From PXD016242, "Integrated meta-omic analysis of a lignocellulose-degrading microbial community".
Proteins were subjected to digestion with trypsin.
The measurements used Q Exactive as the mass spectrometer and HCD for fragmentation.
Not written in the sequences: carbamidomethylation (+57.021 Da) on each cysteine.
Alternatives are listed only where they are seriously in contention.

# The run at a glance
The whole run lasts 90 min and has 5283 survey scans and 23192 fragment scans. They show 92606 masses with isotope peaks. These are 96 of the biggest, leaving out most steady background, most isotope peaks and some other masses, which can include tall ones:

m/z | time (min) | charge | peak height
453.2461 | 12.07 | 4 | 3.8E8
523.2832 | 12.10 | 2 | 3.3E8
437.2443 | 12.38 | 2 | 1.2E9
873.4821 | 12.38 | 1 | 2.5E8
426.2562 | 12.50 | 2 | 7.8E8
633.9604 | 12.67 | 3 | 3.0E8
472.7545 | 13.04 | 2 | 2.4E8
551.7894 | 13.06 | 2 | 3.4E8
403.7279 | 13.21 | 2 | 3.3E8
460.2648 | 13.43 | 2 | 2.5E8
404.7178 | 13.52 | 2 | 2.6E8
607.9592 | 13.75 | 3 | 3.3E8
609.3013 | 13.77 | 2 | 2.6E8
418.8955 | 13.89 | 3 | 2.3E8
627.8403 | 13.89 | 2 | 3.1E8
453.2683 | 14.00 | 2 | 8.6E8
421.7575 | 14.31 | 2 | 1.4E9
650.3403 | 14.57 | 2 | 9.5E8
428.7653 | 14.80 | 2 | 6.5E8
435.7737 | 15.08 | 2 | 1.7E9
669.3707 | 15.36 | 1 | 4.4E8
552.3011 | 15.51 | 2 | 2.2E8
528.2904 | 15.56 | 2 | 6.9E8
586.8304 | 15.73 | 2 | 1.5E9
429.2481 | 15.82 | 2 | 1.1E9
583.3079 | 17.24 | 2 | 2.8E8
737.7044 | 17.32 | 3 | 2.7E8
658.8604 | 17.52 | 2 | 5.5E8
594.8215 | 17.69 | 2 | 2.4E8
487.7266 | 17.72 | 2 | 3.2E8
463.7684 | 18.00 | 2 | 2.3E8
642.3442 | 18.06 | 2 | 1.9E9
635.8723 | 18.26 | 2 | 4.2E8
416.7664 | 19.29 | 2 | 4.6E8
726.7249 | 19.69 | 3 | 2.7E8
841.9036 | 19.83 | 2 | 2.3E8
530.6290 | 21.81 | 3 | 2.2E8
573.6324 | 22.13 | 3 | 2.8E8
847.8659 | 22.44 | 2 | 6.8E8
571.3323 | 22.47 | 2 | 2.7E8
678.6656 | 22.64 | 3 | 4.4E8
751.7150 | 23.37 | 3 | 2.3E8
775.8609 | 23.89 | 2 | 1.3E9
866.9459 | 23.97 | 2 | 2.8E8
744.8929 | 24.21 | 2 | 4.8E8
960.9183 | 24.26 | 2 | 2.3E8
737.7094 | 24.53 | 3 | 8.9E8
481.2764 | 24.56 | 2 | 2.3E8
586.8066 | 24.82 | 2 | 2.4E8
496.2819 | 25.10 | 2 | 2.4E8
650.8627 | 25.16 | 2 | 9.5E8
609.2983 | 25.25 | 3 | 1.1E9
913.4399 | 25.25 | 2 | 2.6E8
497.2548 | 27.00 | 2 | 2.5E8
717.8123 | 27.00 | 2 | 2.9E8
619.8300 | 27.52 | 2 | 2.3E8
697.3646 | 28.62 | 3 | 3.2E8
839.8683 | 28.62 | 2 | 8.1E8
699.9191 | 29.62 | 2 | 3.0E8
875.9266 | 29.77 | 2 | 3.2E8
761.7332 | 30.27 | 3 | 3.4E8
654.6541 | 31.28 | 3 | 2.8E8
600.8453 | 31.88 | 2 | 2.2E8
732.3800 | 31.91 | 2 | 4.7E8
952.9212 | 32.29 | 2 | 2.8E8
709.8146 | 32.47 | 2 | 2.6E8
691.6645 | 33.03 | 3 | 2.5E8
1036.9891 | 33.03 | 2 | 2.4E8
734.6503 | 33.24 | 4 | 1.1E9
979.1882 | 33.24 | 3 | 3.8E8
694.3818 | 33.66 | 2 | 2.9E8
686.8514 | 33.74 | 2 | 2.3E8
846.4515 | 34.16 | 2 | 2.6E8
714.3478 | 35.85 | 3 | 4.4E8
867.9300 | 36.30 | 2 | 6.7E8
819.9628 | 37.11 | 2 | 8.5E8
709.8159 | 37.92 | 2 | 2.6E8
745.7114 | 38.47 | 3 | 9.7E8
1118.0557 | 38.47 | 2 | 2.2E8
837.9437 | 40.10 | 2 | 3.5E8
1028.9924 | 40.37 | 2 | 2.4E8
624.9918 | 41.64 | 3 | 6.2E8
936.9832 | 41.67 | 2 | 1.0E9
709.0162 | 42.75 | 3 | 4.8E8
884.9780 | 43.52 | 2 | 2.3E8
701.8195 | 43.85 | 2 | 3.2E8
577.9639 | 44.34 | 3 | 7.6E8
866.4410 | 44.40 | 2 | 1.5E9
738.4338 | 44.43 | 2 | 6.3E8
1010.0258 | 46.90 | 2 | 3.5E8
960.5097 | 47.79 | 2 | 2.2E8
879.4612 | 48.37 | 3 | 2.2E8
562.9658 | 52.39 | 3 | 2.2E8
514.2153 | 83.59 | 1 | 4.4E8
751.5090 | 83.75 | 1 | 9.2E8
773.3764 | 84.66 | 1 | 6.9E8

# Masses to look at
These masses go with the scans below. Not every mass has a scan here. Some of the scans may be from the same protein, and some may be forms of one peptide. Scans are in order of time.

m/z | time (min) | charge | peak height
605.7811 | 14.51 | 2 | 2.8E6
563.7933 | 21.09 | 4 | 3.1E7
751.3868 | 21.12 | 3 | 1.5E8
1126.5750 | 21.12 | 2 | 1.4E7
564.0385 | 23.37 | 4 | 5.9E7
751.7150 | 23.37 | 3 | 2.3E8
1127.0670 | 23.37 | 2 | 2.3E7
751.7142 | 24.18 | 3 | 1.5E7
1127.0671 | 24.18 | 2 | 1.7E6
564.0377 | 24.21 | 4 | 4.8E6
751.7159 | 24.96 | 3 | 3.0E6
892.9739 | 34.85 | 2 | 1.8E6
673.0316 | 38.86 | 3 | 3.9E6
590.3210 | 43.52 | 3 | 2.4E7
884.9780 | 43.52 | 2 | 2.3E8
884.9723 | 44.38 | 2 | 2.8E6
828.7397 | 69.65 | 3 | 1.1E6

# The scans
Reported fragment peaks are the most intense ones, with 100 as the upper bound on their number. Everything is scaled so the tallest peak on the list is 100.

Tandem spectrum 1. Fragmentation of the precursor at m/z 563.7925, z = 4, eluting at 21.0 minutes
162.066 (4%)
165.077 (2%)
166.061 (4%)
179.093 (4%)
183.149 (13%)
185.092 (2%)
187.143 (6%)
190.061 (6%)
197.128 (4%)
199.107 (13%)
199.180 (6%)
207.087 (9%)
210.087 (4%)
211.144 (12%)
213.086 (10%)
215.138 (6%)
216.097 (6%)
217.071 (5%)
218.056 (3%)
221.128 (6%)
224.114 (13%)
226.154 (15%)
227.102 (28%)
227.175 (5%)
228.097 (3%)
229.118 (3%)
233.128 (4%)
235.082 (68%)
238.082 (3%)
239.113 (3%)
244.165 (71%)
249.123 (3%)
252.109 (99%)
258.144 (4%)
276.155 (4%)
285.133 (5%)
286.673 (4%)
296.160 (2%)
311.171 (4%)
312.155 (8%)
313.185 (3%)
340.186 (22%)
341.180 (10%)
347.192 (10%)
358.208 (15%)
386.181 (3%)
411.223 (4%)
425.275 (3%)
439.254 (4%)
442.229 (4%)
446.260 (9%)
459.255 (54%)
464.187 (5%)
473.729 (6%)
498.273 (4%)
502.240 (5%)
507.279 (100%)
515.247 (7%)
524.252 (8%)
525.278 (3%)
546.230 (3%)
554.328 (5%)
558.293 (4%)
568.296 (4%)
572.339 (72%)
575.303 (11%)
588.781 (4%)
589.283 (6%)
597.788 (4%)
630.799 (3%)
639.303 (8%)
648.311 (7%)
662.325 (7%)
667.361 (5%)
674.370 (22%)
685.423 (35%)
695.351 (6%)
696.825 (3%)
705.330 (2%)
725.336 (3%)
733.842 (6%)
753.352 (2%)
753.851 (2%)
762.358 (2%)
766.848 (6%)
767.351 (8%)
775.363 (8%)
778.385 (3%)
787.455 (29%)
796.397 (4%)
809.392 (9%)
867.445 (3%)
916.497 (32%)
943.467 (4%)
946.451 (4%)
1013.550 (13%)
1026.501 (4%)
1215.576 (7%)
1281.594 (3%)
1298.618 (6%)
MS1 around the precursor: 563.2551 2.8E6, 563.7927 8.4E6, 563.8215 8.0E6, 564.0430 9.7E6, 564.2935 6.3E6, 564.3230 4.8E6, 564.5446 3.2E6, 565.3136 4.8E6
Candidate: NHPDVVFHTFTNGTLLTNPK
Probability correct: 0.99
From: Fe-S oxidoreductase (COPRO5265_1239, B5Y9U8, Coprothermobacter proteolyticus)
Explained peaks:
- internal-PD-CO, 185.092
- internal-TL-CO, 187.143
- internal-TL-H2O, 197.128
- internal-LL-CO, 199.180
- internal-PD, 213.086
- internal-TL, 215.138
- internal-TN, 216.097
- y(4)-H2O++, 221.128
- a(2), 224.114
- y(2)-H2O, 226.154
- internal-LL, 227.175
- b(2)-NH3, 235.082
- internal-HT, 239.113
- y(2), 244.165
- internal-TF, 249.123
- b(2), 252.109
- internal-FH, 285.133
- y(5)++, 286.673
- internal-PDV, 312.155
- y(3)-NH3, 341.180
- y(3), 358.208
- internal-FHT, 386.181
- internal-PDVV, 411.223
- y(4)-NH3, 442.229
- y(4), 459.255
- b(4), 464.187
- b(8)++, 473.729
- b(9)-H2O++, 515.247
- b(9)++, 524.252
- b(5)-NH3, 546.230
- y(5)-H2O, 554.328
- internal-PDVVF, 558.293
- y(5), 572.339
- b(10)-H2O++, 588.781
- b(10)-H2O++ isotope, 589.283
- b(10)++, 597.788
- b(11)-H2O++, 639.303
- b(11)++, 648.311
- b(6), 662.325
- y(6), 685.423
- internal-PDVVFH, 695.351
- b(12)-NH3++, 696.825
- b(12)++, 705.330
- b(13)-NH3++, 725.336
- b(13)++, 733.842
- b(14)-H2O++, 775.363
- b(7), 809.392
- b(8), 946.451

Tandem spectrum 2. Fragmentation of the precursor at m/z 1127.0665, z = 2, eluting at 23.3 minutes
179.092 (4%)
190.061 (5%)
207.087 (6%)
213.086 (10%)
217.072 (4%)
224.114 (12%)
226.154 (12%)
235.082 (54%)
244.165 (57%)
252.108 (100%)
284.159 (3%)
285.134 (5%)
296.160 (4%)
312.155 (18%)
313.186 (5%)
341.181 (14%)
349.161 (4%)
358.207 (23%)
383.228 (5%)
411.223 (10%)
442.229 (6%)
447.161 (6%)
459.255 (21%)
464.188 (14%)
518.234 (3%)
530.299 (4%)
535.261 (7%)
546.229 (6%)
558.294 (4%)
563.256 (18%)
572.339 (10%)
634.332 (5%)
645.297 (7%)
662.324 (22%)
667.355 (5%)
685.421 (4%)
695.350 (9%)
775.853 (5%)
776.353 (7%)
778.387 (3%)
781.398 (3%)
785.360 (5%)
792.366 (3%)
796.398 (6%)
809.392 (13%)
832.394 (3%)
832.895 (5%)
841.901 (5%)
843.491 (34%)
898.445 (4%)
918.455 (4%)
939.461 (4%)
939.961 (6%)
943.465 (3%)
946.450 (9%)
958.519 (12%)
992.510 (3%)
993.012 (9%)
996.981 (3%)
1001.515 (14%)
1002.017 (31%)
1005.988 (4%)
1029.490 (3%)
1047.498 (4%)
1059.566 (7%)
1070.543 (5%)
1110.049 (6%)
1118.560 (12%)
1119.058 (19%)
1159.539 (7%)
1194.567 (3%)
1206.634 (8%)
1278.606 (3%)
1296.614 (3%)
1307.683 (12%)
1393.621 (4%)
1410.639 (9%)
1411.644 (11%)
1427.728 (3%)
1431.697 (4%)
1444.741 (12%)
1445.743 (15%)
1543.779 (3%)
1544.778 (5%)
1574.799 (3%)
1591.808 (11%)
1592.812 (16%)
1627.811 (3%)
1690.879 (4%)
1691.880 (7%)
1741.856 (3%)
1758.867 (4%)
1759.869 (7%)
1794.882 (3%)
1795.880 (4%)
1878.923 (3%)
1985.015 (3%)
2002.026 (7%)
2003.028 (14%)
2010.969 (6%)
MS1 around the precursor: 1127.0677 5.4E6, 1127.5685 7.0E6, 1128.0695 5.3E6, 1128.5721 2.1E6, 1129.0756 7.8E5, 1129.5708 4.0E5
Compared with scan 1, the neutral mass is about 0.98 Da heavier. Shared peaks include scan 1's b(6), b(7), b(8), y(2), y(3), y(4), y(5) and y(6).
Candidate: NHPDVVFHTFTN(+0.98)GTLLTNPK
Probability correct: 0.99
From: Fe-S oxidoreductase (COPRO5265_1239, B5Y9U8, Coprothermobacter proteolyticus)
Explained peaks:
- internal-PD, 213.086
- a(2), 224.114
- y(2)-H2O, 226.154
- b(2)-NH3, 235.082
- y(2), 244.165
- b(2), 252.108
- internal-FH, 285.134
- internal-PDV, 312.155
- y(3)-NH3, 341.181
- b(3), 349.161
- y(3), 358.207
- internal-PDVV, 411.223
- y(4)-NH3, 442.229
- b(4)-NH3, 447.161
- y(4), 459.255
- b(4), 464.188
- a(5), 535.261
- b(5)-NH3, 546.229
- internal-PDVVF, 558.294
- b(5), 563.256
- y(5), 572.339
- a(6), 634.332
- b(6)-NH3, 645.297
- b(6), 662.324
- y(6), 685.421
- internal-PDVVFH, 695.350
- b(14)-H2O++, 775.853
- b(14)-H2O++ isotope, 776.353
- a(7), 781.398
- b(7)-NH3, 792.366
- b(7), 809.392
- b(15)-H2O++, 832.394
- b(15)-NH3++, 832.895
- y(8), 843.491
- a(8), 918.455
- b(17)-H2O++, 939.461
- b(17)-NH3++, 939.961
- b(8), 946.450
- y(9), 958.519
- y(18)-H2O++, 992.510
- b(18)-NH3++, 996.981
- y(18)++, 1001.515
- y(18)++ isotope, 1002.017
- b(9)-H2O, 1029.490
- b(9), 1047.498
- y(10), 1059.566
- prec-NH3++, 1118.560
- prec-NH3++ isotope, 1119.058
- b(10), 1194.567
- y(11), 1206.634
- y(12), 1307.683
- b(12)-NH3, 1393.621
- b(12), 1410.639
- b(12) isotope, 1411.644
- y(13), 1444.741
- y(13) isotope, 1445.743
- y(14), 1591.808
- y(14) isotope, 1592.812
- y(15), 1690.879
- y(15) isotope, 1691.880
- b(16), 1794.882
- b(16) isotope, 1795.880
- y(18), 2002.026
- y(18) isotope, 2003.028

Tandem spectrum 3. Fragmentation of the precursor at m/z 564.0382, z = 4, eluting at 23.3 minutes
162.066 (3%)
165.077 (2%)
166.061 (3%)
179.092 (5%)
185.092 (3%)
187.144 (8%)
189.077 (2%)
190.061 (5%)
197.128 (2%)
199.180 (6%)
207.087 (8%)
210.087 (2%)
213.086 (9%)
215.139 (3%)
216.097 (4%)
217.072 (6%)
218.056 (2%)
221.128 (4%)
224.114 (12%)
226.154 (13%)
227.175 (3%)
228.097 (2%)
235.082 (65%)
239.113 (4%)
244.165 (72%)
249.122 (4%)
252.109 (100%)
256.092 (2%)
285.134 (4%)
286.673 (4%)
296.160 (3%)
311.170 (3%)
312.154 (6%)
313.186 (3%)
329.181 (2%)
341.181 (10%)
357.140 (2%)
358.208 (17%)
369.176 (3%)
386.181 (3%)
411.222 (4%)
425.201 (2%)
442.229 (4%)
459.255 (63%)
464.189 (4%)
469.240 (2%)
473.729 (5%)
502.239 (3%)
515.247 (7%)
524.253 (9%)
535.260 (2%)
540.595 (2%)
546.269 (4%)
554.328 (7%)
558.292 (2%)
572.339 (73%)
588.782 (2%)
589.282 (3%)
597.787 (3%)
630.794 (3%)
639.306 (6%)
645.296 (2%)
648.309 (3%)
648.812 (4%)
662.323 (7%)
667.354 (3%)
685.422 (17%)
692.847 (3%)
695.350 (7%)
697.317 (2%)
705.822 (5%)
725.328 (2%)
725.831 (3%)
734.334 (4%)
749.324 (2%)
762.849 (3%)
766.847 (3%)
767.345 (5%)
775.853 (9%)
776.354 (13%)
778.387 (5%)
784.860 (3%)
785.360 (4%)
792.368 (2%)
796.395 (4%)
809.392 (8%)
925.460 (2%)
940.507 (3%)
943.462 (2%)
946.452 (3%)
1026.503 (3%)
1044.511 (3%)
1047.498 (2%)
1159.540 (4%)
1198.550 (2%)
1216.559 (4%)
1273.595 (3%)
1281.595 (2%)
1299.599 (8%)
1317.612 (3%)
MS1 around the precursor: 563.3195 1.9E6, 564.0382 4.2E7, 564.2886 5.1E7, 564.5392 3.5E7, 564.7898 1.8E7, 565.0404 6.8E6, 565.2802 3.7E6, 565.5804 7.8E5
The same neutral mass as scan 2, at another charge and at about the same time. Recurring here: that scan's b(7), b(8), b(9), y(2), y(3), y(4), y(5) and y(6).
Candidate: NHPDVVFHTFTN(+0.98)GTLLTNPK
Probability correct: 0.98
From: Fe-S oxidoreductase (COPRO5265_1239, B5Y9U8, Coprothermobacter proteolyticus)
Explained peaks:
- internal-PD-CO, 185.092
- internal-TL-CO, 187.144
- internal-TL-H2O, 197.128
- internal-LL-CO, 199.180
- internal-PD, 213.086
- internal-TL, 215.139
- internal-TN, 216.097
- y(4)-H2O++, 221.128
- a(2), 224.114
- y(2)-H2O, 226.154
- internal-LL, 227.175
- b(2)-NH3, 235.082
- internal-HT, 239.113
- y(2), 244.165
- internal-TF, 249.122
- b(2), 252.109
- internal-FH, 285.134
- y(5)++, 286.673
- internal-LTN-H2O, 311.170
- internal-PDV, 312.154
- internal-LTN, 329.181
- y(3)-NH3, 341.181
- y(3), 358.208
- internal-FHT, 386.181
- internal-PDVV, 411.222
- y(4)-NH3, 442.229
- y(4), 459.255
- b(4), 464.189
- b(8)++, 473.729
- b(9)-H2O++, 515.247
- b(9)++, 524.253
- y(5)-H2O, 554.328
- internal-PDVVF, 558.292
- y(5), 572.339
- b(10)-H2O++, 588.782
- b(10)-H2O++ isotope, 589.282
- b(10)++, 597.787
- b(11)-H2O++, 639.306
- b(6)-NH3, 645.296
- b(11)++, 648.309
- b(11)++ isotope, 648.812
- b(6), 662.323
- y(6), 685.422
- internal-PDVVFH, 695.350
- b(12)-NH3++, 697.317
- b(12)++, 705.822
- b(13)-H2O++, 725.328
- b(13)-H2O++ isotope, 725.831
- b(13)++, 734.334
- b(14)-H2O++, 775.853
- b(14)-H2O++ isotope, 776.354
- b(14)++, 784.860
- b(14)++ isotope, 785.360
- b(7)-NH3, 792.368
- b(7), 809.392
- y(9)-H2O, 940.507
- b(8), 946.452
- b(9), 1047.498

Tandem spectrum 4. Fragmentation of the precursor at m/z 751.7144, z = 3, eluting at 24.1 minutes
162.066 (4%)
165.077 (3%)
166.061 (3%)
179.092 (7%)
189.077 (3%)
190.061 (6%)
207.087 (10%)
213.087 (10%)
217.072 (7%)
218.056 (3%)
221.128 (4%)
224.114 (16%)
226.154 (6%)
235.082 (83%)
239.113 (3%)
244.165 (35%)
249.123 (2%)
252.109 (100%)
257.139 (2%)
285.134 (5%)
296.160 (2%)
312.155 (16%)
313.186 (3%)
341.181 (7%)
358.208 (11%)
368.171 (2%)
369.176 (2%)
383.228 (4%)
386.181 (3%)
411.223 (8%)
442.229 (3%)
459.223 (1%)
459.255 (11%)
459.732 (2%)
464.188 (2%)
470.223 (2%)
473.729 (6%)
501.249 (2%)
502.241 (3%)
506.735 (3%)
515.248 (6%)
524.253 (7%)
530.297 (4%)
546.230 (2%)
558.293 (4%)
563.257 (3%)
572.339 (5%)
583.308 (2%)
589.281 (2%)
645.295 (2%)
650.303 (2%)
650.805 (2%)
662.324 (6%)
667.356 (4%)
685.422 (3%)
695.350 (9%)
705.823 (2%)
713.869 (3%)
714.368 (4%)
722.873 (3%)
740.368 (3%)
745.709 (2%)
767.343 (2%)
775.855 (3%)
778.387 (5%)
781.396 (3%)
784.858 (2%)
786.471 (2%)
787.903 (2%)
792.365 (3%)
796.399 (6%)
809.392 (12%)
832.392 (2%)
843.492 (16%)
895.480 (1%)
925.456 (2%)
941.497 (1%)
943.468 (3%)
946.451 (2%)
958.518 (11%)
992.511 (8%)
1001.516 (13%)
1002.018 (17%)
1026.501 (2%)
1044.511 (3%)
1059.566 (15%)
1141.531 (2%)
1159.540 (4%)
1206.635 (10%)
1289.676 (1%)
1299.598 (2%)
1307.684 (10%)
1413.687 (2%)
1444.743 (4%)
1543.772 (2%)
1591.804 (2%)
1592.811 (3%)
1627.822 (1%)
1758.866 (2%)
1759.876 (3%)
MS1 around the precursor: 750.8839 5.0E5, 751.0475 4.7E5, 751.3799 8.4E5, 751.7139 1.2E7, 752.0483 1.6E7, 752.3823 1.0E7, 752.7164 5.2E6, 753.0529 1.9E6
The same neutral mass as scan 3, in a different charge state. The peaks in common include that scan's b(9)++, b(12)++, b(14)++, y(2), y(3), y(4), y(5) and y(6).
Candidate: NHPDVVFHTFTN(+0.98)GTLLTNPK
Probability correct: 0.99
From: Fe-S oxidoreductase (COPRO5265_1239, B5Y9U8, Coprothermobacter proteolyticus)
Explained peaks:
- internal-PD, 213.087
- y(4)-H2O++, 221.128
- a(2), 224.114
- y(2)-H2O, 226.154
- b(2)-NH3, 235.082
- internal-HT, 239.113
- y(2), 244.165
- internal-TF, 249.123
- b(2), 252.109
- internal-FH-CO, 257.139
- internal-FH, 285.134
- internal-PDV, 312.155
- y(3)-NH3, 341.181
- y(3), 358.208
- internal-FHT-H2O, 368.171
- internal-FHT, 386.181
- internal-PDVV, 411.223
- y(4)-NH3, 442.229
- y(4), 459.255
- b(4), 464.188
- b(8)++, 473.729
- b(9)-H2O++, 515.248
- b(9)++, 524.253
- b(5)-NH3, 546.230
- internal-PDVVF, 558.293
- b(5), 563.257
- y(5), 572.339
- b(6)-NH3, 645.295
- b(6), 662.324
- y(6), 685.422
- internal-PDVVFH, 695.350
- b(12)++, 705.823
- y(13)-H2O++, 713.869
- y(13)-H2O++ isotope, 714.368
- y(13)++, 722.873
- prec-H2O+++, 745.709
- b(14)-H2O++, 775.855
- a(7), 781.396
- b(14)++, 784.858
- y(7), 786.471
- b(7)-NH3, 792.365
- b(7), 809.392
- b(15)-H2O++, 832.392
- y(8), 843.492
- y(16)++, 895.480
- y(9)-NH3, 941.497
- b(8), 946.451
- y(9), 958.518
- y(18)-H2O++, 992.511
- y(18)++, 1001.516
- y(18)++ isotope, 1002.018
- y(10), 1059.566
- y(11), 1206.635
- y(12)-H2O, 1289.676
- y(12), 1307.684
- y(13), 1444.743
- y(14), 1591.804
- y(14) isotope, 1592.811

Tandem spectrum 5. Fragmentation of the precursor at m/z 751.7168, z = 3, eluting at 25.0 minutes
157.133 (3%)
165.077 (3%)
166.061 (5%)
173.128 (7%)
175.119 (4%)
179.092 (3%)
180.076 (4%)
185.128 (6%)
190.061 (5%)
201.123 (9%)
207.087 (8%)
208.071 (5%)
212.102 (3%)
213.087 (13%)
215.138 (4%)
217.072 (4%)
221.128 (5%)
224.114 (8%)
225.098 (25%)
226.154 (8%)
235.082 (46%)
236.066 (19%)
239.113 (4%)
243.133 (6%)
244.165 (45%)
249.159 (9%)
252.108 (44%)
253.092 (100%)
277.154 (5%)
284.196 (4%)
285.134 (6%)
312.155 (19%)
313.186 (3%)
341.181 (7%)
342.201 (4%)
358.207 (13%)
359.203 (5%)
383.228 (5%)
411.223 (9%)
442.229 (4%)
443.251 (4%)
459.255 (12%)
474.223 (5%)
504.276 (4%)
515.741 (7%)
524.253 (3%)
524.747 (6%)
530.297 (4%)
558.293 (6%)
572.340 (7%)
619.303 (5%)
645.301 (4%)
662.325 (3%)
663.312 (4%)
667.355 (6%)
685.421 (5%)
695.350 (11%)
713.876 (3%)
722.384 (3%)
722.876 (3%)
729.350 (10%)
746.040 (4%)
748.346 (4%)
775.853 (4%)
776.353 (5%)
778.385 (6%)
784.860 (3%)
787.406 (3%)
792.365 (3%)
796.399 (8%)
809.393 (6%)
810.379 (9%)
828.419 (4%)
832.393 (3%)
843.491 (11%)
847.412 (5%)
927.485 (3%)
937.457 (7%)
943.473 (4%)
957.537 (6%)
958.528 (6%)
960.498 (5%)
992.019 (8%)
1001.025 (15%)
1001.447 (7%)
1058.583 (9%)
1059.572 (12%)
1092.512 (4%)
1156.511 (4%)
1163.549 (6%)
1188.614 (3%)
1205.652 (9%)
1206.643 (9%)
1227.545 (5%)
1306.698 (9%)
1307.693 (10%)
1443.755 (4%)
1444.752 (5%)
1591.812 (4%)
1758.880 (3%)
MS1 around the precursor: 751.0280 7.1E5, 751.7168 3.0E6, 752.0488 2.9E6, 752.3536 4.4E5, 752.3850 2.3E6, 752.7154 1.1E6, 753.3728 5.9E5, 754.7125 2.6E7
The same neutral mass as scan 3, at another charge, but 2 min later. A modification may sit on another residue here, which would move the fragments between the two sites. Recurring here: that scan's b(14)++, y(2), y(3), y(4), y(5) and y(6).
Candidate: N(+0.98)HPDVVFHTFTNGTLLTNPK
Probability correct: 0.95
From: Fe-S oxidoreductase (COPRO5265_1239, B5Y9U8, Coprothermobacter proteolyticus)
Explained peaks:
- internal-NP, 212.102
- internal-PD, 213.087
- internal-TL, 215.138
- y(4)-H2O++, 221.128
- a(2), 225.098
- y(2)-H2O, 226.154
- b(2)-H2O, 235.082
- b(2)-NH3, 236.066
- internal-HT, 239.113
- y(2), 244.165
- b(2), 253.092
- internal-FH, 285.134
- internal-PDV, 312.155
- y(3)-NH3, 341.181
- y(3), 358.207
- internal-PDVV, 411.223
- y(4)-NH3, 442.229
- y(4), 459.255
- b(8)++, 474.223
- b(9)-H2O++, 515.741
- b(9)++, 524.747
- internal-PDVVF, 558.293
- y(5), 572.340
- b(6)-H2O, 645.301
- b(6), 663.312
- y(6), 685.421
- internal-PDVVFH, 695.350
- y(13)-NH3++, 713.876
- y(13)++, 722.384
- prec-NH3+++, 746.040
- b(14)-H2O++, 775.853
- b(14)-NH3++, 776.353
- b(14)++, 784.860
- y(14)-NH3++, 787.406
- b(7)-H2O, 792.365
- b(7), 810.379
- b(15)-H2O++, 832.393
- y(8), 843.491
- y(9), 957.537
- y(18)-H2O++, 992.019
- y(18)++, 1001.025
- y(10), 1058.583
- y(11)-NH3, 1188.614
- y(11), 1205.652
- y(12), 1306.698
- y(12) isotope, 1307.693
- y(13), 1443.755
- y(13) isotope, 1444.752

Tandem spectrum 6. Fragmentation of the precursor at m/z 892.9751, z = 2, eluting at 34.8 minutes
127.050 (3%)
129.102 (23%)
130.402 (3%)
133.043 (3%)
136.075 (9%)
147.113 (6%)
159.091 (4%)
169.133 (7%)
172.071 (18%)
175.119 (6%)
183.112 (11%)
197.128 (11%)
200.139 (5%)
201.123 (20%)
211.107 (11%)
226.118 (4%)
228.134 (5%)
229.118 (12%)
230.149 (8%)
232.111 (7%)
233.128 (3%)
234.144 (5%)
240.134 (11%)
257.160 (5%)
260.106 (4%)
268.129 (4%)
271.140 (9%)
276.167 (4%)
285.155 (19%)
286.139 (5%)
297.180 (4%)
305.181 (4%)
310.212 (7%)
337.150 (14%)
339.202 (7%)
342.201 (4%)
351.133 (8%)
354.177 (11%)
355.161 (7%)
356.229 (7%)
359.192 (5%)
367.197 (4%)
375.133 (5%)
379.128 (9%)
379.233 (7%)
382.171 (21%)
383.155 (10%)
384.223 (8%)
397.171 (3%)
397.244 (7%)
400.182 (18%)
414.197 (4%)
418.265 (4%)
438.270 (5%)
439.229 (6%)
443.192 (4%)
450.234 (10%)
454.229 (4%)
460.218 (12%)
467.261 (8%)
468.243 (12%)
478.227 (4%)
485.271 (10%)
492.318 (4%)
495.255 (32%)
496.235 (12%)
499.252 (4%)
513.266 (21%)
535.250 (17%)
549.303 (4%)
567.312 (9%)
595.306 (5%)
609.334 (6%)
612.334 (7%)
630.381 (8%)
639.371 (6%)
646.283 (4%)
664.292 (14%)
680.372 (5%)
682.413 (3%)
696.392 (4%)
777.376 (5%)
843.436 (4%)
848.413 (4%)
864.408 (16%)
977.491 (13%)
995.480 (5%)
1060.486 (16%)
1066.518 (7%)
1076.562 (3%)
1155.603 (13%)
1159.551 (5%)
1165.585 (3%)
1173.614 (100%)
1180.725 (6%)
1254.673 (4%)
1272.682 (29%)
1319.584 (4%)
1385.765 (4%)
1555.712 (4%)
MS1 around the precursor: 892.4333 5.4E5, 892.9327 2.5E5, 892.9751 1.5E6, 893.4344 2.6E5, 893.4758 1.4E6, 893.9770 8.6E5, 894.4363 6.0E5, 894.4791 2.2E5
Candidate: EVGNIVPVISIEGW(+15.99)EK
Probability correct: 0.75
From: Fe-S oxidoreductase (COPRO5265_1239, B5Y9U8, Coprothermobacter proteolyticus), if the peptide is right
Explained peaks:
- y(1)-H2O, 129.102
- y(1), 147.113
- W immonium, 159.091
- internal-VP-CO, 169.133
- internal-GN, 172.071
- internal-VP, 197.128
- internal-NI-CO, 200.139
- a(2), 201.123
- b(2)-H2O, 211.107
- internal-NI, 228.134
- b(2), 229.118
- b(3)-H2O, 268.129
- internal-VGN, 271.140
- internal-GNI, 285.155
- b(3), 286.139
- internal-IVP, 310.212
- b(4)-H2O, 382.171
- b(4)-NH3, 383.155
- internal-VGNI, 384.223
- internal-PVIS, 397.244
- b(4), 400.182
- y(3)-H2O, 460.218
- y(3), 478.227
- a(5), 485.271
- b(5)-H2O, 495.255
- b(5)-NH3, 496.235
- b(5), 513.266
- y(4), 535.250
- b(6)-NH3, 595.306
- b(6), 612.334
- internal-PVISIE, 639.371
- y(5)-H2O, 646.283
- y(5), 664.292
- y(6), 777.376
- y(7), 864.408
- y(8), 977.491
- y(9), 1076.562
- y(10)-H2O, 1155.603
- y(10), 1173.614
- y(11)-H2O, 1254.673
- y(11), 1272.682
- y(12), 1385.765

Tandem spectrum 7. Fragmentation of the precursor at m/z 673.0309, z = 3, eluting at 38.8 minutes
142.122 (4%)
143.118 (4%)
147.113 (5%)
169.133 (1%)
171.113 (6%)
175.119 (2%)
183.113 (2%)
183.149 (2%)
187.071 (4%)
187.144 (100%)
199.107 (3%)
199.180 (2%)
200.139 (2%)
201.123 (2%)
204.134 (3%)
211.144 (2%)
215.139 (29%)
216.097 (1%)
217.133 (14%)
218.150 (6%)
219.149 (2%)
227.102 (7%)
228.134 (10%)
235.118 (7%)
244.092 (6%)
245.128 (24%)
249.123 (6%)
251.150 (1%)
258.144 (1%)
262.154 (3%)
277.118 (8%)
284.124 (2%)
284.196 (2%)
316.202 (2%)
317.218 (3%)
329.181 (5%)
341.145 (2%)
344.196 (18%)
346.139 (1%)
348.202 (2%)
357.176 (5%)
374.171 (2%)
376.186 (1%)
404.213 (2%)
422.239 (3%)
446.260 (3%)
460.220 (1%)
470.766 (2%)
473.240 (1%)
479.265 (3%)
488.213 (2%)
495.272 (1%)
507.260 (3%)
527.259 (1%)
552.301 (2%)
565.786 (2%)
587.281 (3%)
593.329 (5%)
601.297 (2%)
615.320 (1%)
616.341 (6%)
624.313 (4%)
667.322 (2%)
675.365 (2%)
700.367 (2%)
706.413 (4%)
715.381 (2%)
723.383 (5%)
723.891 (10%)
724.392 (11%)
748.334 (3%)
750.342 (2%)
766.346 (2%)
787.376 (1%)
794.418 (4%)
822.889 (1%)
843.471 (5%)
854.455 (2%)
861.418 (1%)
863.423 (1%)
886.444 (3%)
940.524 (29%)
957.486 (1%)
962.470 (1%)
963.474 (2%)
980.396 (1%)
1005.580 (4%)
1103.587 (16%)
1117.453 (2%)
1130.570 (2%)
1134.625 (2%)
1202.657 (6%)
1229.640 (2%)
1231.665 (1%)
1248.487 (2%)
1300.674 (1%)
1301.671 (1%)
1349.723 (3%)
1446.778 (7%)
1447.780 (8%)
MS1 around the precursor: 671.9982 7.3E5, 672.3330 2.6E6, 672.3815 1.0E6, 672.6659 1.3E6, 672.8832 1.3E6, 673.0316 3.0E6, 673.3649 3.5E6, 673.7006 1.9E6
Candidate: TILGGEPFVYPHLFEVAK
Probability correct: 0.99
From: Fe-S oxidoreductase (COPRO5265_1239, B5Y9U8, Coprothermobacter proteolyticus)
Explained peaks:
- internal-LG-CO, 143.118
- y(1), 147.113
- internal-LG, 171.113
- internal-GE, 187.071
- a(2), 187.144
- internal-EP-CO, 199.107
- y(2)-H2O, 200.139
- y(2)-NH3, 201.123
- b(2), 215.139
- internal-PF-CO, 217.133
- y(2), 218.150
- internal-EP, 227.102
- internal-LGG, 228.134
- internal-PH, 235.118
- internal-GGE, 244.092
- internal-PF, 245.128
- internal-FE-CO, 249.123
- internal-HL, 251.150
- internal-FE, 277.118
- internal-GEP, 284.124
- internal-ILG, 284.196
- y(3), 317.218
- internal-GGEP, 341.145
- internal-PFV, 344.196
- internal-PHL, 348.202
- internal-LGGE, 357.176
- internal-EPF, 374.171
- internal-FEV, 376.186
- y(7)++, 422.239
- y(4), 446.260
- y(8)++, 470.766
- internal-EPFV, 473.240
- internal-PHLF, 495.272
- internal-PFVY, 507.260
- internal-HLFE, 527.259
- y(9)++, 552.301
- y(5), 593.329
- internal-PHLFE, 624.313
- y(11)++, 675.365
- y(6), 706.413
- y(12)-NH3++, 715.381
- internal-PHLFEV, 723.383
- y(12)++, 723.891
- y(12)++ isotope, 724.392
- y(7), 843.471
- y(8), 940.524
- y(9), 1103.587
- y(10), 1202.657
- y(11), 1349.723
- y(12), 1446.778
- y(12) isotope, 1447.780

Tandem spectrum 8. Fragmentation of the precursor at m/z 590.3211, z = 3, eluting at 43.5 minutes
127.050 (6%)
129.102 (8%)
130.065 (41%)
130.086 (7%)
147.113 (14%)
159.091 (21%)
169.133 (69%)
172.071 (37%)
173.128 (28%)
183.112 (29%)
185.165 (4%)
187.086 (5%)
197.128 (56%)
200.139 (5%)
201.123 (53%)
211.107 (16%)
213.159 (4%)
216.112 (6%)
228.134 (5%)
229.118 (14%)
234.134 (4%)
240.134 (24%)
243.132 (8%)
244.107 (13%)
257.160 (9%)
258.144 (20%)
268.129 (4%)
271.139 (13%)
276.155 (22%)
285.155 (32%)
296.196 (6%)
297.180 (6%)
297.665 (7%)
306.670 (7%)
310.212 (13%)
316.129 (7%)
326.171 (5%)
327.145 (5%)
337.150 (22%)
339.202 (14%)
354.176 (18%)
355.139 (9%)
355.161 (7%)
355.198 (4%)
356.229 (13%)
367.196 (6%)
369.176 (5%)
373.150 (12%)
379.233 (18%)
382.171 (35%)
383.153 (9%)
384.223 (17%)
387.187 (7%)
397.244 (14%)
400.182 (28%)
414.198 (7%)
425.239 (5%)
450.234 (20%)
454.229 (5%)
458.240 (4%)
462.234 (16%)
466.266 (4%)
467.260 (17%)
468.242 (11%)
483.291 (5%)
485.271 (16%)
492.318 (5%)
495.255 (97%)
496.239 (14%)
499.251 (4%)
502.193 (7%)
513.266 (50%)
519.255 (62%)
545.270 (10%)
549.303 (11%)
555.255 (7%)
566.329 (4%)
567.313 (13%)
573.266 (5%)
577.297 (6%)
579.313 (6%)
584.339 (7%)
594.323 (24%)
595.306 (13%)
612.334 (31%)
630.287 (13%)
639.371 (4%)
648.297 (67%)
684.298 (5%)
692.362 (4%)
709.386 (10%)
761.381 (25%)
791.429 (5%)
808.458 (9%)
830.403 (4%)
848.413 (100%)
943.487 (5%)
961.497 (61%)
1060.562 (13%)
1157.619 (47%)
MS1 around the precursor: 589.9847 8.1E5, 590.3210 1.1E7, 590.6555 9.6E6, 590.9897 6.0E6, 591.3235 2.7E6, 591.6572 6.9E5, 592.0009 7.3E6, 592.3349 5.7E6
Candidate: EVGNIVPVISIEGWEK
Probability correct: 0.99
From: Fe-S oxidoreductase (COPRO5265_1239, B5Y9U8, Coprothermobacter proteolyticus)
Explained peaks:
- y(1)-H2O, 129.102
- y(1)-NH3, 130.086
- y(1), 147.113
- W immonium, 159.091
- internal-VP-CO, 169.133
- internal-GN, 172.071
- internal-IV-CO, 185.165
- internal-VP, 197.128
- internal-NI-CO, 200.139
- a(2), 201.123
- b(2)-H2O, 211.107
- internal-IV, 213.159
- internal-GW-CO, 216.112
- internal-NI, 228.134
- b(2), 229.118
- internal-IE, 243.132
- internal-GW, 244.107
- a(3), 258.144
- b(3)-H2O, 268.129
- internal-VGN, 271.139
- y(2), 276.155
- internal-GNI, 285.155
- internal-VPV, 296.196
- internal-IVP, 310.212
- internal-WE, 316.129
- internal-EGW-H2O, 355.139
- internal-EGW, 373.150
- b(4)-H2O, 382.171
- b(4)-NH3, 383.153
- internal-VGNI, 384.223
- internal-SIEG, 387.187
- internal-PVIS, 397.244
- b(4), 400.182
- y(3), 462.234
- a(5), 485.271
- b(5)-H2O, 495.255
- b(5)-NH3, 496.239
- internal-EGWE, 502.193
- b(5), 513.266
- y(4), 519.255
- y(10)++, 579.313
- a(6), 584.339
- b(6)-H2O, 594.323
- b(6)-NH3, 595.306
- b(6), 612.334
- y(5)-H2O, 630.287
- internal-PVISIE, 639.371
- y(5), 648.297
- b(7)-NH3, 692.362
- b(7), 709.386
- y(6), 761.381
- b(8)-NH3, 791.429
- b(8), 808.458
- y(7)-H2O, 830.403
- y(7), 848.413
- y(8)-H2O, 943.487
- y(8), 961.497
- y(9), 1060.562
- y(10), 1157.619

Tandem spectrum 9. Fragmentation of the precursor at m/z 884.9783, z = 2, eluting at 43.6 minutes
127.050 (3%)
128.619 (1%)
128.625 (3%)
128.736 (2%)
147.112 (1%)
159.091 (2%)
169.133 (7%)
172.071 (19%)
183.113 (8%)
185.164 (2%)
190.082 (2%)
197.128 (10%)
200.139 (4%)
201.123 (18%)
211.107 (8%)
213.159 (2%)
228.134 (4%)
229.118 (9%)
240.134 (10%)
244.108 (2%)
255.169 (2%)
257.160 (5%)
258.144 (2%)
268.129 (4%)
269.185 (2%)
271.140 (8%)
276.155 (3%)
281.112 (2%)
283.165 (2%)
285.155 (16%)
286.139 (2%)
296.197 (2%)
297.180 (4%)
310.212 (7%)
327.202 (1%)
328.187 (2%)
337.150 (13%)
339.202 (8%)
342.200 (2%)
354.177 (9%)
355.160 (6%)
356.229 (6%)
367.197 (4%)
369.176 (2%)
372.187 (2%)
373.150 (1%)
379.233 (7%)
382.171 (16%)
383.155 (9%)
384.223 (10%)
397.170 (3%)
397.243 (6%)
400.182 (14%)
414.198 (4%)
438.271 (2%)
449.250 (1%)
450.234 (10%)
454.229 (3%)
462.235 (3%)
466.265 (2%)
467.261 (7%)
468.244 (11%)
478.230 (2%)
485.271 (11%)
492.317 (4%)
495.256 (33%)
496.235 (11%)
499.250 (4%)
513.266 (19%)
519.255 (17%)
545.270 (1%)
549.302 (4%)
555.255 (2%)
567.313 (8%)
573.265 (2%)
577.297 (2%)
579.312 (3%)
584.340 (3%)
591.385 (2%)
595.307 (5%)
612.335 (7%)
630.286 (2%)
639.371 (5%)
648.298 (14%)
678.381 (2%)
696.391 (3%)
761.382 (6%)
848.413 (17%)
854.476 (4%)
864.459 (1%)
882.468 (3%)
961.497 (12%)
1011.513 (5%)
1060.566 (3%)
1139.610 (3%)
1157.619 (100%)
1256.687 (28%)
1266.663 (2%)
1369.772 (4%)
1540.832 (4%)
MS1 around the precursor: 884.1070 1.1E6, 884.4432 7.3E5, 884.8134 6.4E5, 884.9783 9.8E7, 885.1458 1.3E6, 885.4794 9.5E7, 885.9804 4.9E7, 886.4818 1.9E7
Same neutral mass as scan 8, in a different charge state and at about the same time. Shared peaks include scan 8's y(4), y(5), y(6), y(7), y(8), y(9), y(10) and y(10)++.
Candidate: EVGNIVPVISIEGWEK
Probability correct: 0.99
From: Fe-S oxidoreductase (COPRO5265_1239, B5Y9U8, Coprothermobacter proteolyticus)
Explained peaks:
- y(1), 147.112
- W immonium, 159.091
- internal-VP-CO, 169.133
- internal-GN, 172.071
- internal-IV-CO, 185.164
- internal-VP, 197.128
- internal-NI-CO, 200.139
- a(2), 201.123
- b(2)-H2O, 211.107
- internal-IV, 213.159
- internal-NI, 228.134
- b(2), 229.118
- internal-GW, 244.108
- a(3), 258.144
- b(3)-H2O, 268.129
- internal-VGN, 271.140
- y(2), 276.155
- internal-GNI, 285.155
- b(3), 286.139
- internal-VPV, 296.197
- internal-IVP, 310.212
- internal-NIV, 327.202
- a(4), 372.187
- internal-EGW, 373.150
- b(4)-H2O, 382.171
- b(4)-NH3, 383.155
- internal-VGNI, 384.223
- internal-PVIS, 397.243
- b(4), 400.182
- y(3), 462.235
- a(5), 485.271
- b(5)-H2O, 495.256
- b(5)-NH3, 496.235
- b(5), 513.266
- y(4), 519.255
- y(10)++, 579.312
- a(6), 584.340
- b(6)-NH3, 595.307
- b(6), 612.335
- y(5)-H2O, 630.286
- internal-PVISIE, 639.371
- y(5), 648.298
- y(6), 761.382
- y(7), 848.413
- y(8), 961.497
- y(9), 1060.566
- y(10)-H2O, 1139.610
- y(10), 1157.619
- y(11), 1256.687
- y(12), 1369.772
- y(14), 1540.832

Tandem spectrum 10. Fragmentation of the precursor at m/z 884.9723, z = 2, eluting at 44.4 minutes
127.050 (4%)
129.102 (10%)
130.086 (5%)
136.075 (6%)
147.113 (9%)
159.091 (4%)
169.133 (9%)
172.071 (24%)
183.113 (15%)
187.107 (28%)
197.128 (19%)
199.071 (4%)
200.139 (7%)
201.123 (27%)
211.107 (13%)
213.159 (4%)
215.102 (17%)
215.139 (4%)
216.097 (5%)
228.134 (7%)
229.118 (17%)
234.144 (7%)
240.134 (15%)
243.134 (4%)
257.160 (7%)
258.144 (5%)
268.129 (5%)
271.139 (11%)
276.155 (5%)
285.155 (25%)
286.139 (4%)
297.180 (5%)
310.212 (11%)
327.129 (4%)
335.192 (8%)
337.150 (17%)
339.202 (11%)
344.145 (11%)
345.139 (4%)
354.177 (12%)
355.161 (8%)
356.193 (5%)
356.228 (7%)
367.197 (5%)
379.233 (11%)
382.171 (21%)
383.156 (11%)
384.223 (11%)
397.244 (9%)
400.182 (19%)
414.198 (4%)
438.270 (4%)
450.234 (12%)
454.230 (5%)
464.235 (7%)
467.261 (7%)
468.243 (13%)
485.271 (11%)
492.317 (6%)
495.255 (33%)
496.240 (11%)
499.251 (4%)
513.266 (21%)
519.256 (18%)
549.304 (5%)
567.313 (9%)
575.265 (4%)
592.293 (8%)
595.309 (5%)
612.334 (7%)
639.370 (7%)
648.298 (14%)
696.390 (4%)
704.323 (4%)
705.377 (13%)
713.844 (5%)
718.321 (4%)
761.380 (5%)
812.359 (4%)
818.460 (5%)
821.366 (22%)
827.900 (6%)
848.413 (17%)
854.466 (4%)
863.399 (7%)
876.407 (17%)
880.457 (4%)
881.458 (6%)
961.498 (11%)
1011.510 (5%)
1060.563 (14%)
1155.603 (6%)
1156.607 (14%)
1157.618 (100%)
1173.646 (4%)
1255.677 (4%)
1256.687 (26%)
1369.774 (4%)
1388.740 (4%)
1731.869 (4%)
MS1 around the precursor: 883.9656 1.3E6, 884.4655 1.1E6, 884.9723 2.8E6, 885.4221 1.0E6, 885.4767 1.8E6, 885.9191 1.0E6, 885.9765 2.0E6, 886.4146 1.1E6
Same neutral mass as scan 8, in a different charge state. The peaks in common include that scan's y(2), y(4), y(5), y(6), y(7), y(8), y(9) and y(10).
Candidate: EVGNIVPVISIEGWEK
Probability correct: 0.90
From: Fe-S oxidoreductase (COPRO5265_1239, B5Y9U8, Coprothermobacter proteolyticus)
Explained peaks:
- y(1)-H2O, 129.102
- y(1)-NH3, 130.086
- y(1), 147.113
- W immonium, 159.091
- internal-VP-CO, 169.133
- internal-GN, 172.071
- internal-VP, 197.128
- internal-NI-CO, 200.139
- a(2), 201.123
- b(2)-H2O, 211.107
- internal-IV, 213.159
- internal-IE-CO, 215.139
- internal-NI, 228.134
- b(2), 229.118
- internal-IE, 243.134
- a(3), 258.144
- b(3)-H2O, 268.129
- internal-VGN, 271.139
- y(2), 276.155
- internal-GNI, 285.155
- b(3), 286.139
- internal-IVP, 310.212
- b(4)-H2O, 382.171
- b(4)-NH3, 383.156
- internal-VGNI, 384.223
- internal-PVIS, 397.244
- b(4), 400.182
- a(5), 485.271
- b(5)-H2O, 495.255
- b(5)-NH3, 496.240
- b(5), 513.266
- y(4), 519.256
- b(6)-NH3, 595.309
- b(6), 612.334
- internal-PVISIE, 639.370
- y(5), 648.298
- y(6), 761.380
- y(7), 848.413
- y(8), 961.498
- y(9), 1060.563
- y(10), 1157.618
- y(11), 1256.687
- y(12), 1369.774

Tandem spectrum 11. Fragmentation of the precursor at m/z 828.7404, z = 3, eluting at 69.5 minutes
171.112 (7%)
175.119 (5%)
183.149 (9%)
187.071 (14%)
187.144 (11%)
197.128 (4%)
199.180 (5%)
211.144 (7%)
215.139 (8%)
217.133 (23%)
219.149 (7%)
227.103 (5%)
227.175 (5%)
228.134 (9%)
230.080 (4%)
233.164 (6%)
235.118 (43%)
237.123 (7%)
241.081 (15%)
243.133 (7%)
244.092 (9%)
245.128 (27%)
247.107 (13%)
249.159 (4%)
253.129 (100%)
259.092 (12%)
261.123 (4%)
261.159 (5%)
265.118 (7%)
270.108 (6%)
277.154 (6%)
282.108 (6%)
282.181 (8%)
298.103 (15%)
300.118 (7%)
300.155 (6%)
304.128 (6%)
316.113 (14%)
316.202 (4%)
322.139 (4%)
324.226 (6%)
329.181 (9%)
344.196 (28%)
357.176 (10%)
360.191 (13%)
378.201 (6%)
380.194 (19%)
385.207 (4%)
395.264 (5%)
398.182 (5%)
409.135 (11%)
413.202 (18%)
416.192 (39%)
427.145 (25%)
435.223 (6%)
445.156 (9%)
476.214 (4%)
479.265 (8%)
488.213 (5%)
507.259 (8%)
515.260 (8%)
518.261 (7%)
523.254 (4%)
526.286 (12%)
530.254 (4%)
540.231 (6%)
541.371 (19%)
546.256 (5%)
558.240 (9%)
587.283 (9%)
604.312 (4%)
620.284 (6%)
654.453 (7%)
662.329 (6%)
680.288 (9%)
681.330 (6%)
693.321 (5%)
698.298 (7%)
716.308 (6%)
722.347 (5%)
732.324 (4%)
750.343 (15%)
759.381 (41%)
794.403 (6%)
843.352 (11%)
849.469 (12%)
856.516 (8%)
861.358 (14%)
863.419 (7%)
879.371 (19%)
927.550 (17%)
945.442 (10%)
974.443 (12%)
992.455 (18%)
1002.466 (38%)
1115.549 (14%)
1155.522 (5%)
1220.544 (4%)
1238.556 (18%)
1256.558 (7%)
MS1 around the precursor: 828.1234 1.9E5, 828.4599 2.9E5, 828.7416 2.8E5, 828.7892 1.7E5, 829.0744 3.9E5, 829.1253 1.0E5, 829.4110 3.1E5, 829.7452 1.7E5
Candidate: EGEELGTYLYTILGGEPFVYPH
Probability correct: 0.99
From: Fe-S oxidoreductase (COPRO5265_1239, B5Y9U8, Coprothermobacter proteolyticus)
Explained peaks:
- internal-LG, 171.112
- b(2), 187.071
- internal-TI-CO, 187.144
- internal-TI-H2O, 197.128
- internal-IL-CO, 199.180
- internal-TI, 215.139
- internal-PF-CO, 217.133
- internal-EP, 227.103
- internal-IL, 227.175
- internal-LGG, 228.134
- y(2)-H2O, 235.118
- internal-TY-CO, 237.123
- internal-EE-H2O, 241.081
- internal-EL, 243.133
- internal-GGE, 244.092
- internal-PF, 245.128
- internal-TY-H2O, 247.107
- internal-YL-CO, 249.159
- y(2), 253.129
- internal-EE, 259.092
- internal-YP, 261.123
- internal-TY, 265.118
- internal-YL, 277.154
- b(3)-H2O, 298.103
- internal-ELG, 300.155
- internal-GTY-H2O, 304.128
- b(3), 316.113
- internal-GTY, 322.139
- internal-PFV, 344.196
- internal-LGGE, 357.176
- internal-VYP, 360.191
- internal-TYL, 378.201
- y(6)++, 380.194
- y(3)-H2O, 398.182
- y(3), 416.192
- b(4)-H2O, 427.145
- internal-LGTY, 435.223
- b(4), 445.156
- internal-PFVY, 507.259
- y(4), 515.260
- b(5)-H2O, 540.231
- b(5), 558.240
- internal-PFVYP, 604.312
- y(5), 662.329
- b(7)-H2O, 698.298
- b(7), 716.308
- y(6), 759.381
- b(8)-H2O, 861.358
- b(8), 879.371
- y(8), 945.442
- b(9)-H2O, 974.443
- b(9), 992.455
- y(9), 1002.466
- y(10), 1115.549
- b(10), 1155.522
- b(11)-H2O, 1238.556
- b(11), 1256.558

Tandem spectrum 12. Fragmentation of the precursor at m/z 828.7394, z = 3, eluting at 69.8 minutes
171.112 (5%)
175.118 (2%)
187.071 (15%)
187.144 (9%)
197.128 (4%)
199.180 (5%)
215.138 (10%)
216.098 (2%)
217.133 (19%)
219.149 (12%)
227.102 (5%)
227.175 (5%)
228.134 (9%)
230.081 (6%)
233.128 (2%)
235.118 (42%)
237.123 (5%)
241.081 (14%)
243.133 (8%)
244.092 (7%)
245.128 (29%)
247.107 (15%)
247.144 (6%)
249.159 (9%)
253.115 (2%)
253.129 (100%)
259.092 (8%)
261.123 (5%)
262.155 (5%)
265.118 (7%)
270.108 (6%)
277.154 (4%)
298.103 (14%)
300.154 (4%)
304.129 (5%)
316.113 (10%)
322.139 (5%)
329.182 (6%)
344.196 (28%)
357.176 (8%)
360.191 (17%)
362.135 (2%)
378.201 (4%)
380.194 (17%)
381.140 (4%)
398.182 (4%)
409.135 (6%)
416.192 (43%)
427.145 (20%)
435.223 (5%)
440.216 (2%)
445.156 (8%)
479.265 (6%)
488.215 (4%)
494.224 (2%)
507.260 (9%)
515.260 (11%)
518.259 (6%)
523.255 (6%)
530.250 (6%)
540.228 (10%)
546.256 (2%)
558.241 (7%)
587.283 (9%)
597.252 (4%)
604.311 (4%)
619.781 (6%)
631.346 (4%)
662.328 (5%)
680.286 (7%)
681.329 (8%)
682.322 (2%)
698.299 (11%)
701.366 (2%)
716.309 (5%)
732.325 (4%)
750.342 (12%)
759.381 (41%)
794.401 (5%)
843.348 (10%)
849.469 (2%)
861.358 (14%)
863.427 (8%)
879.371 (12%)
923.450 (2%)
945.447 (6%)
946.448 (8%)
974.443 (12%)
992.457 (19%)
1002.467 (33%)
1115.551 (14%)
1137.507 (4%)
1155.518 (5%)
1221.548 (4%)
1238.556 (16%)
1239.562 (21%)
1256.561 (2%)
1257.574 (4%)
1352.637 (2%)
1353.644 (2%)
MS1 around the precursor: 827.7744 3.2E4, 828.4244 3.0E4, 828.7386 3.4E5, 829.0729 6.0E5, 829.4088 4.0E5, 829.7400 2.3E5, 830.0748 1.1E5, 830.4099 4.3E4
Same precursor as scan 11 and at about the same time. Shared peaks include that scan's y(3), y(4), y(5), y(6), y(6)++, y(8), y(9) and y(10).
Candidate: EGEELGTYLYTILGGEPFVYPH
Probability correct: 0.99
From: Fe-S oxidoreductase (COPRO5265_1239, B5Y9U8, Coprothermobacter proteolyticus)
Explained peaks:
- internal-LG, 171.112
- b(2), 187.071
- internal-TI-CO, 187.144
- internal-TI-H2O, 197.128
- internal-IL-CO, 199.180
- internal-TI, 215.138
- internal-PF-CO, 217.133
- internal-FV-CO, 219.149
- internal-EP, 227.102
- internal-IL, 227.175
- internal-LGG, 228.134
- internal-YP-CO, 233.128
- y(2)-H2O, 235.118
- internal-TY-CO, 237.123
- internal-EE-H2O, 241.081
- internal-EL, 243.133
- internal-GGE, 244.092
- internal-PF, 245.128
- internal-TY-H2O, 247.107
- internal-FV, 247.144
- internal-YL-CO, 249.159
- y(2), 253.129
- internal-EE, 259.092
- internal-YP, 261.123
- internal-TY, 265.118
- internal-YL, 277.154
- b(3)-H2O, 298.103
- internal-ELG, 300.154
- internal-GTY-H2O, 304.129
- b(3), 316.113
- internal-GTY, 322.139
- internal-PFV, 344.196
- internal-LGGE, 357.176
- internal-VYP, 360.191
- internal-TYL, 378.201
- y(6)++, 380.194
- y(3)-H2O, 398.182
- y(3), 416.192
- b(4)-H2O, 427.145
- internal-LGTY, 435.223
- internal-YLY, 440.216
- b(4), 445.156
- internal-PFVY, 507.260
- y(4), 515.260
- b(5)-H2O, 540.228
- b(5), 558.241
- b(6)-H2O, 597.252
- internal-PFVYP, 604.311
- y(5), 662.328
- b(7)-H2O, 698.299
- b(7), 716.309
- y(6), 759.381
- b(8)-H2O, 861.358
- b(8), 879.371
- y(8), 945.447
- b(9)-H2O, 974.443
- b(9), 992.457
- y(9), 1002.467
- y(10), 1115.551
- b(10)-H2O, 1137.507
- b(10), 1155.518
- b(11)-H2O, 1238.556
- b(11)-H2O isotope, 1239.562
- b(11), 1256.561

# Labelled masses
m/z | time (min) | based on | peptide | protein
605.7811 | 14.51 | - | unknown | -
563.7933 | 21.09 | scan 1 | NHPDVVFHTFTNGTLLTNPK | Fe-S oxidoreductase (B5Y9U8)
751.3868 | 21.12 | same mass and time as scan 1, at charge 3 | NHPDVVFHTFTNGTLLTNPK | Fe-S oxidoreductase (B5Y9U8)
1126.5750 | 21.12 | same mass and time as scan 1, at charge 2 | NHPDVVFHTFTNGTLLTNPK | Fe-S oxidoreductase (B5Y9U8)
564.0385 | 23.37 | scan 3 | NHPDVVFHTFTN(+0.98)GTLLTNPK | Fe-S oxidoreductase (B5Y9U8)
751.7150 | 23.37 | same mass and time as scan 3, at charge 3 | NHPDVVFHTFTN(+0.98)GTLLTNPK | Fe-S oxidoreductase (B5Y9U8)
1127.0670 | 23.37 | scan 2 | NHPDVVFHTFTN(+0.98)GTLLTNPK | Fe-S oxidoreductase (B5Y9U8)
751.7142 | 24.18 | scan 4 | NHPDVVFHTFTN(+0.98)GTLLTNPK | Fe-S oxidoreductase (B5Y9U8)
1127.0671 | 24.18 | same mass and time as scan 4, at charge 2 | NHPDVVFHTFTN(+0.98)GTLLTNPK | Fe-S oxidoreductase (B5Y9U8)
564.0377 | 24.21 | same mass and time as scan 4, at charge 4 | NHPDVVFHTFTN(+0.98)GTLLTNPK | Fe-S oxidoreductase (B5Y9U8)
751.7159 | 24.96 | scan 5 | N(+0.98)HPDVVFHTFTNGTLLTNPK | Fe-S oxidoreductase (B5Y9U8)
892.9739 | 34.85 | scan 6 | EVGNIVPVISIEGW(+15.99)EK (uncertain) | Fe-S oxidoreductase (B5Y9U8), if the peptide is right
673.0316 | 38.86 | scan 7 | TILGGEPFVYPHLFEVAK | Fe-S oxidoreductase (B5Y9U8)
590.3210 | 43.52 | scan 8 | EVGNIVPVISIEGWEK | Fe-S oxidoreductase (B5Y9U8)
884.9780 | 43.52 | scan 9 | EVGNIVPVISIEGWEK | Fe-S oxidoreductase (B5Y9U8)
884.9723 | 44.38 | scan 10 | EVGNIVPVISIEGWEK | Fe-S oxidoreductase (B5Y9U8)
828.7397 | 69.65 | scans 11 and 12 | EGEELGTYLYTILGGEPFVYPH | Fe-S oxidoreductase (B5Y9U8)

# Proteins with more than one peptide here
- Scans 1, 2, 3, 4, 5, 7, 8, 9, 10, 11 and 12: 4 peptides of Fe-S oxidoreductase (COPRO5265_1239, B5Y9U8, Coprothermobacter proteolyticus). These scans cover residues 146-193 and 200-215 of its 477 residues. Scan 6 may belong here too.